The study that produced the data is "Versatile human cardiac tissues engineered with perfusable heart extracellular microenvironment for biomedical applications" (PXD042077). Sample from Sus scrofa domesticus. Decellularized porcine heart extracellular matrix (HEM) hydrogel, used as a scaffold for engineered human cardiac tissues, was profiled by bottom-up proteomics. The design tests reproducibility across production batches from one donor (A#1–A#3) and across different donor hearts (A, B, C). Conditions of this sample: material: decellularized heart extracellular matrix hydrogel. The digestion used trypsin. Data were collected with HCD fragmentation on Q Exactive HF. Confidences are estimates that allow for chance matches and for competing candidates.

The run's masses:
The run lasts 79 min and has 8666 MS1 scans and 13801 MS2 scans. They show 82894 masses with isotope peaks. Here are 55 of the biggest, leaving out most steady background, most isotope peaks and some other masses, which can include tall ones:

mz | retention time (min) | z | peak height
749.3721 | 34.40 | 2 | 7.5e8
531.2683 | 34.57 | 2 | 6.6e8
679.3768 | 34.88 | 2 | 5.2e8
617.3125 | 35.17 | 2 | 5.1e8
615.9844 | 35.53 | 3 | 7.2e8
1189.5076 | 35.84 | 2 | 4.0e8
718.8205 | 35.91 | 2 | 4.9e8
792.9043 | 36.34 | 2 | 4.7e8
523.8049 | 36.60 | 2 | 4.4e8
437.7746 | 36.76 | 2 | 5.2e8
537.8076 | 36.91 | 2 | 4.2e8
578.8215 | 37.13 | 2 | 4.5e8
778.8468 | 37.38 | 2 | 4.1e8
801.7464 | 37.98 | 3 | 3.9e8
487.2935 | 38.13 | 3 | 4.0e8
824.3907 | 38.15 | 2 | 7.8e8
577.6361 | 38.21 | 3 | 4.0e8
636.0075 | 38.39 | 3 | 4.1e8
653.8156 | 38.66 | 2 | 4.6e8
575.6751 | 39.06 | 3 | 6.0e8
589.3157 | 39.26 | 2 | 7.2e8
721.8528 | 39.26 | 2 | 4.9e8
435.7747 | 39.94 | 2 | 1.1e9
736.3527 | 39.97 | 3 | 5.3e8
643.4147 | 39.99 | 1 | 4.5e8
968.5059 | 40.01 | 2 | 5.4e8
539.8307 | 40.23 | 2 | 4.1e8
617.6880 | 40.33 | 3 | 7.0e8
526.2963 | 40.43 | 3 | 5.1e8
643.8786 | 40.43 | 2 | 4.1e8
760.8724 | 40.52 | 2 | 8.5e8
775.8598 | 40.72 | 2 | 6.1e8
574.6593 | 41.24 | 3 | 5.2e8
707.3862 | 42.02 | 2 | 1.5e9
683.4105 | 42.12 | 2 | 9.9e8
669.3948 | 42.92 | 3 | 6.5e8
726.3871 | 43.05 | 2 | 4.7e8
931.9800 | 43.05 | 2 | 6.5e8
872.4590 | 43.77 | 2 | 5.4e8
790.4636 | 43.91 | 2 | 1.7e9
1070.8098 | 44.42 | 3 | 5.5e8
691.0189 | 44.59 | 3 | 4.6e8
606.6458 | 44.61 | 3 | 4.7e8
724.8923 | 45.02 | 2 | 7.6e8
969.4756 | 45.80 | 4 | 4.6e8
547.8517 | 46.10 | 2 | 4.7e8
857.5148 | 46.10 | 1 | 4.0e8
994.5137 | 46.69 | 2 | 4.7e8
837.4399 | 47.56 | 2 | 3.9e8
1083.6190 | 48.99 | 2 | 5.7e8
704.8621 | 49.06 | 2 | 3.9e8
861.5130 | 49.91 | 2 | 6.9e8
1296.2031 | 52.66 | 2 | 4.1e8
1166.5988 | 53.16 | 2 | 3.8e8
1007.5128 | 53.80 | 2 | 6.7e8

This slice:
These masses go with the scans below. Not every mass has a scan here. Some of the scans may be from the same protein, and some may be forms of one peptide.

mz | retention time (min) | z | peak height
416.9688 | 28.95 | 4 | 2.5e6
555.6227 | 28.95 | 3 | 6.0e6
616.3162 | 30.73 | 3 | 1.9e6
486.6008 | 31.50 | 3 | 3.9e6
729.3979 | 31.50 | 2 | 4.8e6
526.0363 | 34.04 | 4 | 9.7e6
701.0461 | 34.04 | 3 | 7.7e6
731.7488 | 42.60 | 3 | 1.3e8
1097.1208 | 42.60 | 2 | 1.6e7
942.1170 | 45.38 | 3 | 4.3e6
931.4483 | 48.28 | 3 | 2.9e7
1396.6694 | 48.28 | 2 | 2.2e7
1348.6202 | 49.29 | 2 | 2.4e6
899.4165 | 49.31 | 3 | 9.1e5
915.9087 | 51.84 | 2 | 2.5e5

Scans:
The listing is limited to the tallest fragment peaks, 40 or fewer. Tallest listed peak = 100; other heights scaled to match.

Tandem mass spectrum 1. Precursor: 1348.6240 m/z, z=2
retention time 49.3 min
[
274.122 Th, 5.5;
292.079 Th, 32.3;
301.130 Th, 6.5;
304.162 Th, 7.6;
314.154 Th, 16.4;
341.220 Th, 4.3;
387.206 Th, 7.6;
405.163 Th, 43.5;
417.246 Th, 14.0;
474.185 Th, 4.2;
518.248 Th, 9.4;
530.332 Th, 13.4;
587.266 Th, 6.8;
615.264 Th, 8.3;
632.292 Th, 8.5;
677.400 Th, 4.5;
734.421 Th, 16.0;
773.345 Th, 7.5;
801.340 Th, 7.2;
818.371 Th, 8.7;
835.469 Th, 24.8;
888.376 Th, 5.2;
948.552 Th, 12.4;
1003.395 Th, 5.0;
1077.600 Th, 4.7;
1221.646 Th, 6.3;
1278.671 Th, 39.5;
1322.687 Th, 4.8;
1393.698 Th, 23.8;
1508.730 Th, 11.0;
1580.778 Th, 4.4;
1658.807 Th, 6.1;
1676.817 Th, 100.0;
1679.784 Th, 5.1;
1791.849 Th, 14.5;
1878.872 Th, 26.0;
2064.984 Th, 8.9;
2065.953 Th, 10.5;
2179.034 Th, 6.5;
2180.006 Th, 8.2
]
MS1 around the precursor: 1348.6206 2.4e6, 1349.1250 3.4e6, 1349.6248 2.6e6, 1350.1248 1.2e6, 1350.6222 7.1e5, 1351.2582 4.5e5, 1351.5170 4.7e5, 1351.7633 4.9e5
Interpreted peaks: y2 +ER 304.16, y3 +I 417.25, y4 +I 530.33, y5 +F 677.40, y6 +G 734.42, y7 +T 835.47, y8 +I 948.55, y9 +E 1077.60, y11 +GS 1221.65, y12 +G 1278.67, y13 +D 1393.70, y14 +D 1508.73, y16 +PA 1676.82, y17 +D 1791.85, y18 +S 1878.87, b2 +MC(+57.02) 292.08, b3 +L 405.16, b4 +L 518.25, b5 +N 632.29, b6 +W 818.37, y16-H2O 1658.81, b5-NH3 615.26, b6-NH3 801.34, b7-NH3 888.38, b8-NH3 1003.40, internal C(+57.02)L 274.12, internal NW 301.13, internal LLN 341.22, internal C(+57.02)LL 387.21
Top hit: MC(+57.02)LLNWSDPADDGGSEITGFIIER
Confidence: confident, 99%

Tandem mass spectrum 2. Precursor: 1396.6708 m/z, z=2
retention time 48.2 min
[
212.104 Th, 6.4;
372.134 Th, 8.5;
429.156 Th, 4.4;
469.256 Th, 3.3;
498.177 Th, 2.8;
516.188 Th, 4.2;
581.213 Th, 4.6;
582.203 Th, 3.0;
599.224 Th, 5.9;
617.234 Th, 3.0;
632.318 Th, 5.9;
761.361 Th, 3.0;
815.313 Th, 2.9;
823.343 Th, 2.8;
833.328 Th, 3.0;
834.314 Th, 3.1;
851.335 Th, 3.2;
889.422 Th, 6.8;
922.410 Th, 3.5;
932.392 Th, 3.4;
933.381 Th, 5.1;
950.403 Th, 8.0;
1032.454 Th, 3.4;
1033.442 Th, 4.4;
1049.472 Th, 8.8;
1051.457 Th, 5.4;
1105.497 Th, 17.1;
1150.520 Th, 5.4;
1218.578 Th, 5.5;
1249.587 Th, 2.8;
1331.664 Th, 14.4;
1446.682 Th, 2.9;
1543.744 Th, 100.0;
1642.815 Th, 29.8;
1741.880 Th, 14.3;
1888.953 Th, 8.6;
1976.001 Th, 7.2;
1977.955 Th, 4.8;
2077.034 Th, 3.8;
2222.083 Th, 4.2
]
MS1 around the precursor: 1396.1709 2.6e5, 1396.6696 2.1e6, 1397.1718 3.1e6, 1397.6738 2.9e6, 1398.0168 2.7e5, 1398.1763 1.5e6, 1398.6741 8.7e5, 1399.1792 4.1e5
Interpreted peaks: y3 +FFR 469.26, y4 +Y 632.32, y5 +E 761.36, y6 +Q 889.42, y8 +SE 1105.50, y9 +I 1218.58, y10 +L 1331.66, y11 +D 1446.68, y12 +P 1543.74, y13 +V 1642.82, y14 +V 1741.88, y15 +F 1888.95, y16 +S 1976.00, y17 +T 2077.03, b10 1051.46, b11 +V 1150.52, b12 +V 1249.59, b10-H2O 1033.44, internal PN 212.10, internal PNC(+57.02) 372.13, internal PNC(+57.02)G 429.16, internal PNC(+57.02)GS 516.19, internal PNC(+57.02)GST 617.23
Top hit: VTPNC(+57.02)GSTSFVVPDLISEQEYFFR
Confidence: confident, 99%

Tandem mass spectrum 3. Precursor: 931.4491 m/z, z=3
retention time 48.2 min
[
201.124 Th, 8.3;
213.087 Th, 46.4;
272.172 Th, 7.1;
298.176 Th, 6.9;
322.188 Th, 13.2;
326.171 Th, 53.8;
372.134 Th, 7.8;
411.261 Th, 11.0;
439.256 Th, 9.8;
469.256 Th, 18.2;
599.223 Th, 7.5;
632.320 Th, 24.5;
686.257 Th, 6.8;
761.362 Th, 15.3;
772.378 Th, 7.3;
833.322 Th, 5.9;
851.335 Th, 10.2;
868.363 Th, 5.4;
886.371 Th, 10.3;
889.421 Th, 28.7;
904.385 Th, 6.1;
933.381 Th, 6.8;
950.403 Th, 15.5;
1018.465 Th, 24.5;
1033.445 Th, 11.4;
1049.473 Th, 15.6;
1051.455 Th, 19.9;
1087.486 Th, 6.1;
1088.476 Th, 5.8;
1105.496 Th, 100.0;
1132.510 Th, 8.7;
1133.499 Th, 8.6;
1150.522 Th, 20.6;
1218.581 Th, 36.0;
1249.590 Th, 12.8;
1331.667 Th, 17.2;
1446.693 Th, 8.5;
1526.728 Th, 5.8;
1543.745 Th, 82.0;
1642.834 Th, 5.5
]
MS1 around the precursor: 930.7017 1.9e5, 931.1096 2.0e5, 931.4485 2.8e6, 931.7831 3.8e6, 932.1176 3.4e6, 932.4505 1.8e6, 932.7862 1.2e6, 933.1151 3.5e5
The same neutral mass as scan 2, in a different charge state and at about the same time. Shared peaks include scan 2's y4, y5, y6, y8, y9, y10, y11 and y12.
Interpreted peaks: y2 +FR 322.19, y3 +F 469.26, y4 +Y 632.32, y5 +E 761.36, y6 +Q 889.42, y7 +E 1018.47, y8 +S 1105.50, y9 +I 1218.58, y10 +L 1331.67, y11 +D 1446.69, y12 +P 1543.75, y12^2+ 772.38, b2 +VT 201.12, b3 +P 298.18, b9 904.39, b10 +F 1051.46, b11 +V 1150.52, b12 +V 1249.59, y8-H2O 1087.49, y8-NH3 1088.48, y12-NH3 1526.73, b9-H2O 886.37, b10-H2O 1033.45, b11-H2O 1132.51, b11-NH3 1133.50, internal PD 213.09, internal PDL 326.17, internal PNC(+57.02) 372.13, internal PDLI 439.26
Top hit: VTPNC(+57.02)GSTSFVVPDLISEQEYFFR
Confidence: confident, 99%

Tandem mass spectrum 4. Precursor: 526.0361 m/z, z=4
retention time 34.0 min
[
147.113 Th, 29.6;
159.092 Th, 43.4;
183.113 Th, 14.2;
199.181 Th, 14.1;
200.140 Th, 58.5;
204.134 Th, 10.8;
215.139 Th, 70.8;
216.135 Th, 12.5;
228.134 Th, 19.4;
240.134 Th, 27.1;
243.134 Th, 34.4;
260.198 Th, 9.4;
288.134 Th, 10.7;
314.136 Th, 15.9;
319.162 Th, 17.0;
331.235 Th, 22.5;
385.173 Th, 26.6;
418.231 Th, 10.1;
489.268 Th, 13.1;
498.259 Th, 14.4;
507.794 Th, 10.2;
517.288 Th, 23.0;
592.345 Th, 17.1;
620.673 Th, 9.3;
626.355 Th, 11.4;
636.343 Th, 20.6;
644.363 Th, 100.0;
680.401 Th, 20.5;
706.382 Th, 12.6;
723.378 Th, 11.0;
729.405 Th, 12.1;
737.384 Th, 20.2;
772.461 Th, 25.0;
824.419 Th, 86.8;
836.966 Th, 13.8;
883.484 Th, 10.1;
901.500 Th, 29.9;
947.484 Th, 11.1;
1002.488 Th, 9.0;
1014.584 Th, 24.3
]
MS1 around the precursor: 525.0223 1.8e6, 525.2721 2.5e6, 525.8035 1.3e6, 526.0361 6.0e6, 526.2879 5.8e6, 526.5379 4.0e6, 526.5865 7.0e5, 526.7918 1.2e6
Interpreted peaks: y1 +K 147.11, y2 +L 260.20, y3 +A 331.24, y6 +PTD 644.36, y7 +K 772.46, y8 +E 901.50, y9 +I 1014.58, y9^2+ 507.79, y13^2+ 729.41, y15^2+ +SK 836.97, b2 +IE 243.13, y6-H2O 626.36, y8-H2O 883.48, a2 215.14, internal SK 216.14, internal PTD 314.14, internal PTDA 385.17, internal PTDAL 498.26, immonium W 159.09
Top hit: IEWSKNETVIEKPTDALK
Confidence: confident, 99%

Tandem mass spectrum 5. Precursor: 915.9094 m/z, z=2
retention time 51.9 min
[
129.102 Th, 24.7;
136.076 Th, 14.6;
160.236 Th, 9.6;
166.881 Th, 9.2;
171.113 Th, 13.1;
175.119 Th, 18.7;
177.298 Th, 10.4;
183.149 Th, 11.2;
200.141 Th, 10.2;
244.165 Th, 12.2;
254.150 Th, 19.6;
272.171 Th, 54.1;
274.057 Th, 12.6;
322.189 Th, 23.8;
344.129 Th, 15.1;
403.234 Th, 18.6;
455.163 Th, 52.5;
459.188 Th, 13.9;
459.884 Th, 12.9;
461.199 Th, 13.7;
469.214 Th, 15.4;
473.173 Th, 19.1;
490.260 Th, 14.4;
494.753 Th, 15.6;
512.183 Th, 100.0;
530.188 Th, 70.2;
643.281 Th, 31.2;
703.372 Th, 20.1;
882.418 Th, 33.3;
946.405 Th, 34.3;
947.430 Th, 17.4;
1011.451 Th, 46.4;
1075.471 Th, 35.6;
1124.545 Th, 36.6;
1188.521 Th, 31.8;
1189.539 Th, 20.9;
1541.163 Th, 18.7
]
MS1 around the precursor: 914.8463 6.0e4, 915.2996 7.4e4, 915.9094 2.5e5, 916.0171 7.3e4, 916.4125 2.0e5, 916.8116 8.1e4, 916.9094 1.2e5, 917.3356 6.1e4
Interpreted peaks: y1 +R 175.12, y2 +F 322.19, y3 +M(+15.99) 469.21, y7 946.41, y8 +E 1075.47, y9 +L 1188.52, b4 473.17, b5 +G 530.19, b6 +L 643.28, y7-CH4SO 882.42, y8-CH4SO 1011.45, y9-CH4SO 1124.55, b4-H2O 455.16, b5-H2O 512.18, a3 344.13, internal GL 171.11, immonium Y 136.08
Top hit: C(+39.99)DITGLLEGQEYM(+15.99)FR
Confidence: leaning, 70%

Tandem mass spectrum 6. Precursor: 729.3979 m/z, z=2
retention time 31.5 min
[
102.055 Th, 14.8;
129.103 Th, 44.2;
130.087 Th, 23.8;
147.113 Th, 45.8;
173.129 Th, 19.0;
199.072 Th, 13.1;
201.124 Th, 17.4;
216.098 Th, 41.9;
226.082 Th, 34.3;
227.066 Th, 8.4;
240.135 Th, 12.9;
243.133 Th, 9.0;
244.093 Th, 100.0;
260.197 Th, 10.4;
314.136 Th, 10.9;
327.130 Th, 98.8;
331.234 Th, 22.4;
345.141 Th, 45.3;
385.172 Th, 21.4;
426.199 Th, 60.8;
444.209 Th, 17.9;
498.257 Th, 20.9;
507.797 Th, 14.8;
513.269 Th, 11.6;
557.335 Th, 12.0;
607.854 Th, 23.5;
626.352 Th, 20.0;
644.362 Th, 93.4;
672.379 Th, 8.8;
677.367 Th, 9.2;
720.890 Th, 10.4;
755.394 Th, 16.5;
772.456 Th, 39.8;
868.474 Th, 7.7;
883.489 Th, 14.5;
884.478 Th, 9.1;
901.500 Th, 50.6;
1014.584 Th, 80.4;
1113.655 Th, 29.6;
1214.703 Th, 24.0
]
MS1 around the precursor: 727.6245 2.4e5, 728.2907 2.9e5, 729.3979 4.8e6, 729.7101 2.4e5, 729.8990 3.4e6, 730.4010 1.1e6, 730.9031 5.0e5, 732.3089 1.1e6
Relative to scan 4, the neutral mass is about 643.33 Da lighter. Shared peaks include that scan's y1, y2, y3, y6, y7, y8, y9 and y9^2+.
Interpreted peaks: y1 +K 147.11, y2 +L 260.20, y3 +A 331.23, y6 +PTD 644.36, y7 +K 772.46, y8 +E 901.50, y9 +I 1014.58, y9^2+ 507.80, y10 +V 1113.66, y10^2+ 557.34, y11 +T 1214.70, y11^2+ 607.85, y12^2+ +E 672.38, b2 +NE 244.09, b3 +T 345.14, b4 +V 444.21, y1-H2O 129.10, y1-NH3 130.09, y6-H2O 626.35, y8-H2O 883.49, y8-NH3 884.48, b2-H2O 226.08, b2-NH3 227.07, b3-H2O 327.13, b4-H2O 426.20, b9-NH3^2+ 498.26, a2 216.10, precursor-NH3^2+ 720.89, internal TV-CO 173.13, internal TV 201.12, internal IE 243.13, internal PTD 314.14, internal PTDA 385.17, immonium E 102.06
Top hit: NETVIEKPTDALK
Confidence: confident, 99%

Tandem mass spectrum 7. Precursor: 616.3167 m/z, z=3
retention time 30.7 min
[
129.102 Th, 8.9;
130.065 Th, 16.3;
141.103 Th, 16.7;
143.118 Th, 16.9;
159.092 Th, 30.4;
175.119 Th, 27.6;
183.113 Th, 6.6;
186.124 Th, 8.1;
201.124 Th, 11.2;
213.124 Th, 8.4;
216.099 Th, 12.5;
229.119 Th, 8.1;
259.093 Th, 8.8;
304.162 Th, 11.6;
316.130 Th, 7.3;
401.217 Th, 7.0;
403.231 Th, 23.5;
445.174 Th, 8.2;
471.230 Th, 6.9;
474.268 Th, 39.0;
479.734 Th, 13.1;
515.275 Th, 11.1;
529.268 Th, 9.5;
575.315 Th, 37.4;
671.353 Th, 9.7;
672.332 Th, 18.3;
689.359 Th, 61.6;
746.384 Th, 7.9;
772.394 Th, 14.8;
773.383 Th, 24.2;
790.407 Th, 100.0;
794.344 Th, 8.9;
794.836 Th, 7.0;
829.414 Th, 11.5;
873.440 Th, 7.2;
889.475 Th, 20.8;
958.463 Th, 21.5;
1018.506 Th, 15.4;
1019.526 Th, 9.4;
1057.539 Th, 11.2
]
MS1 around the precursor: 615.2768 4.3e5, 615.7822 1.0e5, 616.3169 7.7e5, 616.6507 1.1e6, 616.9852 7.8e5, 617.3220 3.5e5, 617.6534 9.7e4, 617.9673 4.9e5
Interpreted peaks: y1 +R 175.12, y2 +E 304.16, y3 +V 403.23, y4 +A 474.27, y5 +T 575.32, y6 +N 689.36, y7 +T 790.41, y8 +V 889.48, b1 +(+57.02)-K 186.12, b6 829.41, b7 +E 958.46, b7^2+ 479.73, b8 +V 1057.54, b8^2+ 529.27, b13^2+ 772.39, y6-H2O 671.35, y6-NH3 672.33, y7-NH3 773.38, internal VT-H2O 183.11, internal VT 201.12, internal TN 216.10, internal EV 229.12, internal EE 259.09, internal EW 316.13, internal EWE 445.17, immonium W 159.09
Top hit: (+57.02)-KKAEWEEVTNTAVER
Confidence: leaning, 75%

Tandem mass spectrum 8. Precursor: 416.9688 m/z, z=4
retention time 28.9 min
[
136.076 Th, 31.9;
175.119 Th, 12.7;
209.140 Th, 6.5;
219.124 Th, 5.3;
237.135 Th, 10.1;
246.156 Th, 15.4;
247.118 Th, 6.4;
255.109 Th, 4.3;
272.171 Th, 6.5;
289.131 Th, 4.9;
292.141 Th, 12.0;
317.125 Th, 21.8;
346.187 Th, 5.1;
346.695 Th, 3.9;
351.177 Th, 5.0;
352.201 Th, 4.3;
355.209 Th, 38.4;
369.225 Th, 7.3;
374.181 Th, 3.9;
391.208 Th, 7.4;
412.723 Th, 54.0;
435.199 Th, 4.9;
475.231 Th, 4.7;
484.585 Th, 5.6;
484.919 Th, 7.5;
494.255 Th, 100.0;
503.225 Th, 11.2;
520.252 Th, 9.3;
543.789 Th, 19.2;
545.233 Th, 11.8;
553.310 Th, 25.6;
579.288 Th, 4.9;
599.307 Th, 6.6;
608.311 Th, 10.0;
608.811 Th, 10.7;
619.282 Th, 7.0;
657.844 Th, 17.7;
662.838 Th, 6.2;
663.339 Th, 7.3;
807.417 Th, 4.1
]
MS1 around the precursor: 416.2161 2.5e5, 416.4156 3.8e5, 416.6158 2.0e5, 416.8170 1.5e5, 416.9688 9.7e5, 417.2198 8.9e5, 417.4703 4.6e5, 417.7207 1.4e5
Interpreted peaks: y1 +R 175.12, y2 +P 272.17, y3 +P 369.23, y5 +PS 553.31, y6^2+ +R 355.21, y7^2+ +D 412.72, y8^2+ +Y 494.26, y9^2+ +V 543.79, y10^2+ +E 608.31, y11^2+ +V 657.84, y12^3+ +H 484.59, b3 +NVH 351.18, b5 +VE 579.29, y3-NH3 352.20, y6-NH3^2+ 346.70, y7-NH3 807.42, y10-H2O^2+ 599.31, internal VH-CO 209.14, internal VH 237.14, internal YDR 435.20, immonium Y 136.08, y12^3+ 13C 484.92, y10^2+ 13C 608.81
Top hit: NVHVEVYDRPSPPR
Confidence: confident, 99%

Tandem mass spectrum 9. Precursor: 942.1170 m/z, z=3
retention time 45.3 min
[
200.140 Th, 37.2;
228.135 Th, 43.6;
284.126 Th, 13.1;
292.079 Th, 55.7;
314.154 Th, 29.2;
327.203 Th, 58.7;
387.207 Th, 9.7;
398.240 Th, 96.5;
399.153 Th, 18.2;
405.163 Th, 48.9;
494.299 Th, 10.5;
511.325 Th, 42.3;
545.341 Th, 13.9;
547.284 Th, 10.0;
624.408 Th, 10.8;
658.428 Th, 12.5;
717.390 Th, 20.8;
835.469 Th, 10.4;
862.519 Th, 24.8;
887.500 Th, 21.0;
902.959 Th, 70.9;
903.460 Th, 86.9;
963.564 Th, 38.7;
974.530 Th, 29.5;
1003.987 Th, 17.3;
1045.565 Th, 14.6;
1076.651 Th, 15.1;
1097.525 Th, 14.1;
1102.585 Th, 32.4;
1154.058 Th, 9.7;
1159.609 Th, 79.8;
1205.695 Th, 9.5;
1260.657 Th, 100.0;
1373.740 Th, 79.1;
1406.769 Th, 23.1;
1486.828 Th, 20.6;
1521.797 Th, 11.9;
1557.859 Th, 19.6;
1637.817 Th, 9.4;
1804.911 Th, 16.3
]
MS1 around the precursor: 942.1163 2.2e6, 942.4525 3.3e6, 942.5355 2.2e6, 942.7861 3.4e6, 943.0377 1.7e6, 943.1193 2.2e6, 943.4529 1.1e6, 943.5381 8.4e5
Compared with scan 1, this peptide measures about 128.10 Da heavier. Recurring here: scan 1's b2 and b3. Moved by the same mass: scan 1's y3 to 545.34 (y4 here), y4 to 658.43 (y5 here), y6 to 862.52 (y7 here), y7 to 963.56 (y8 here), y8 to 1076.65 (y9 here).
Interpreted peaks: y4 545.34, y5 +I 658.43, y7 +GF 862.52, y8 +T 963.56, y9 +I 1076.65, y10 +E 1205.70, y13 +GGS 1406.77, y14 +D 1521.80, y17 +PAD 1804.91, y17^2+ 902.96, y19^2+ +SD 1003.99, y21^2+ +NW 1154.06, b2 +MC(+57.02) 292.08, b3 +L 405.16, internal DPA 284.13, internal C(+57.02)LL 387.21, internal DPAD 399.15, y17^2+ 13C 903.46
Top hit: MC(+57.02)LLNWSDPADDGGSEITGFIIERK
Confidence: confident, 99%

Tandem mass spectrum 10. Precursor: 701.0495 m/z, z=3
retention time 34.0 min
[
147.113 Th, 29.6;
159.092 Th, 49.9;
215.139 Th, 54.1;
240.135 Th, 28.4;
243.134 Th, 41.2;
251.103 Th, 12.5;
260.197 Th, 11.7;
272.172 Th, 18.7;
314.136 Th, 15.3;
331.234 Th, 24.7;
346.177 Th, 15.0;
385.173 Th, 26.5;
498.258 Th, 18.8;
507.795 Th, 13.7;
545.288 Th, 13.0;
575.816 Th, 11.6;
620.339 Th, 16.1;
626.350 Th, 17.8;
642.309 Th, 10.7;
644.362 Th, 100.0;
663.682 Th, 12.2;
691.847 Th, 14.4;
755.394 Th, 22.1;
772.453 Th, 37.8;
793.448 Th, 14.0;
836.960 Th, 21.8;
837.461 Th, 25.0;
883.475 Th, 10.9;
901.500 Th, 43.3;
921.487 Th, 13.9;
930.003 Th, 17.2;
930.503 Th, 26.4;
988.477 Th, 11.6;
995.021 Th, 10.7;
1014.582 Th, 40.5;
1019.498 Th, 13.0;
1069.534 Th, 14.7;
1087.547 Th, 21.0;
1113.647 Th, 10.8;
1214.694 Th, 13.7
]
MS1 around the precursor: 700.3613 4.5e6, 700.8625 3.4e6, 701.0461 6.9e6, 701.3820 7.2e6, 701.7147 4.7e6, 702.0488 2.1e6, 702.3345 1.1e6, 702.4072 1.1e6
The same neutral mass as scan 4, at another charge and at about the same time. Recurring here: that scan's y2, y3, y6, y7, y8, y9, y9^2+ and y15^2+.
Interpreted peaks: y1 +K 147.11, y2 +L 260.20, y3 +A 331.23, y6 +PTD 644.36, y7 +K 772.45, y8 +E 901.50, y9 +I 1014.58, y9^2+ 507.80, y10 +V 1113.65, y11 +T 1214.69, y14^2+ +KNE 793.45, y15^2+ +S 836.96, y16^2+ +W 930.00, y16^3+ 620.34, b2 +IE 243.13, b8 988.48, b9 +V 1087.55, y6-H2O 626.35, y16-NH3^2+ 921.49, b9-H2O 1069.53, a2 215.14, internal PTD 314.14, internal PTDA 385.17, internal PTDAL 498.26, immonium W 159.09, y15^2+ 13C 837.46, y16^2+ 13C 930.50
Top hit: IEWSKNETVIEKPTDALK
Confidence: confident, 99%

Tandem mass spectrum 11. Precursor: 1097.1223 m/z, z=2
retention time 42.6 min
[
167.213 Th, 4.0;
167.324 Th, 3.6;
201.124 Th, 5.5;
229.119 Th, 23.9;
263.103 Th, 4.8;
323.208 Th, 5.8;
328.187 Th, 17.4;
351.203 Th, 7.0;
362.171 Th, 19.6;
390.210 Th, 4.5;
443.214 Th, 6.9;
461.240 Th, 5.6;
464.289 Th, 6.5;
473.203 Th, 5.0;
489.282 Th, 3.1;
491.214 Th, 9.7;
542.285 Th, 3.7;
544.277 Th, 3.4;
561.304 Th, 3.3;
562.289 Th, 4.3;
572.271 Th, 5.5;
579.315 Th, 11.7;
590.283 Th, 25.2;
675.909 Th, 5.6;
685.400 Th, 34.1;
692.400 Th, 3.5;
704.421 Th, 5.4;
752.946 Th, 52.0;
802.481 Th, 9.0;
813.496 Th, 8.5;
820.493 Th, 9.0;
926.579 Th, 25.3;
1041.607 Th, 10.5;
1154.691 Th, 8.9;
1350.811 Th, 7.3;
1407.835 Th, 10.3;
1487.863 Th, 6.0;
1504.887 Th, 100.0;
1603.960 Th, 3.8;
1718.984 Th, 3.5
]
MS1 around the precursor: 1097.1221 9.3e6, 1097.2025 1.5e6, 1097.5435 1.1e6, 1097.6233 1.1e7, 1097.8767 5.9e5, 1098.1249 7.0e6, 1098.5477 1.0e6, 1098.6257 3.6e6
Interpreted peaks: y3 +TNR 390.21, y4 +V 489.28, y6 +PV 685.40, y7 +K 813.50, y8 +L 926.58, y9 +D 1041.61, y10 +L 1154.69, y12 +PV 1350.81, y12^2+ 675.91, y13 +G 1407.84, y13^2+ 704.42, y14 +P 1504.89, y14^2+ 752.95, y15 +V 1603.96, y15^2+ 802.48, y16 +D 1718.98, b2 +VE 229.12, b3 +V 328.19, b5 +FD 590.28, y14-NH3 1487.86, b5-H2O 572.27, a2 201.12, a5 562.29, internal FD 263.10, internal VPGP 351.20, internal VFD 362.17, internal VFDV 461.24, internal PGPVL 464.29, internal EVFD 491.21, internal PGPVLD 579.32
Top hit: VEVFDVPGPVLDLKPVVTNR
Confidence: confident, 99%

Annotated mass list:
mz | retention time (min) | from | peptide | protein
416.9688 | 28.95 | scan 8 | NVHVEVYDRPSPPR | Titin (A0A8D0P1X1)
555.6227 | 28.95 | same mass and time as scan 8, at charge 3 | NVHVEVYDRPSPPR | Titin (A0A8D0P1X1)
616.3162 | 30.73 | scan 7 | (+57.02)-KKAEWEEVTNTAVER (uncertain) | Titin (A0A8D0P1X1), if the peptide is right
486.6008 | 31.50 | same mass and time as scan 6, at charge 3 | NETVIEKPTDALK | Titin (A0A8D0P1X1)
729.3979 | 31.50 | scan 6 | NETVIEKPTDALK | Titin (A0A8D0P1X1)
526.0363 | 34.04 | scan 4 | IEWSKNETVIEKPTDALK | Titin (A0A8D0P1X1)
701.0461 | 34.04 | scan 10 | IEWSKNETVIEKPTDALK | Titin (A0A8D0P1X1)
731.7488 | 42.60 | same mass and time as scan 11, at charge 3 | VEVFDVPGPVLDLKPVVTNR | Titin (A0A8D0P1X1)
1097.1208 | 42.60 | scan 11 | VEVFDVPGPVLDLKPVVTNR | Titin (A0A8D0P1X1)
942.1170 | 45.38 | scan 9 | MC(+57.02)LLNWSDPADDGGSEITGFIIERK | Titin (A0A8D0P1X1)
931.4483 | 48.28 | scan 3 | VTPNC(+57.02)GSTSFVVPDLISEQEYFFR | Titin (A0A8D0P1X1)
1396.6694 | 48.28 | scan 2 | VTPNC(+57.02)GSTSFVVPDLISEQEYFFR | Titin (A0A8D0P1X1)
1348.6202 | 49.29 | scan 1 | MC(+57.02)LLNWSDPADDGGSEITGFIIER | Titin (A0A8D0P1X1)
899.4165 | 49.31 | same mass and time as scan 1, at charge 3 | MC(+57.02)LLNWSDPADDGGSEITGFIIER | Titin (A0A8D0P1X1)
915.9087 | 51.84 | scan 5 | C(+39.99)DITGLLEGQEYM(+15.99)FR (uncertain) | Titin (A0A8D0P1X1), if the peptide is right

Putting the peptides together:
- Scans 1, 2, 3, 4, 6, 8, 9, 10 and 11: 7 peptides of Titin (A0A8D0P1X1). These scans cover residues 8799-8818, 8820-8844, 9038-9055, 9097-9110 and 9569-9592 of its 27034 residues. Scans 5 and 7 may belong here too.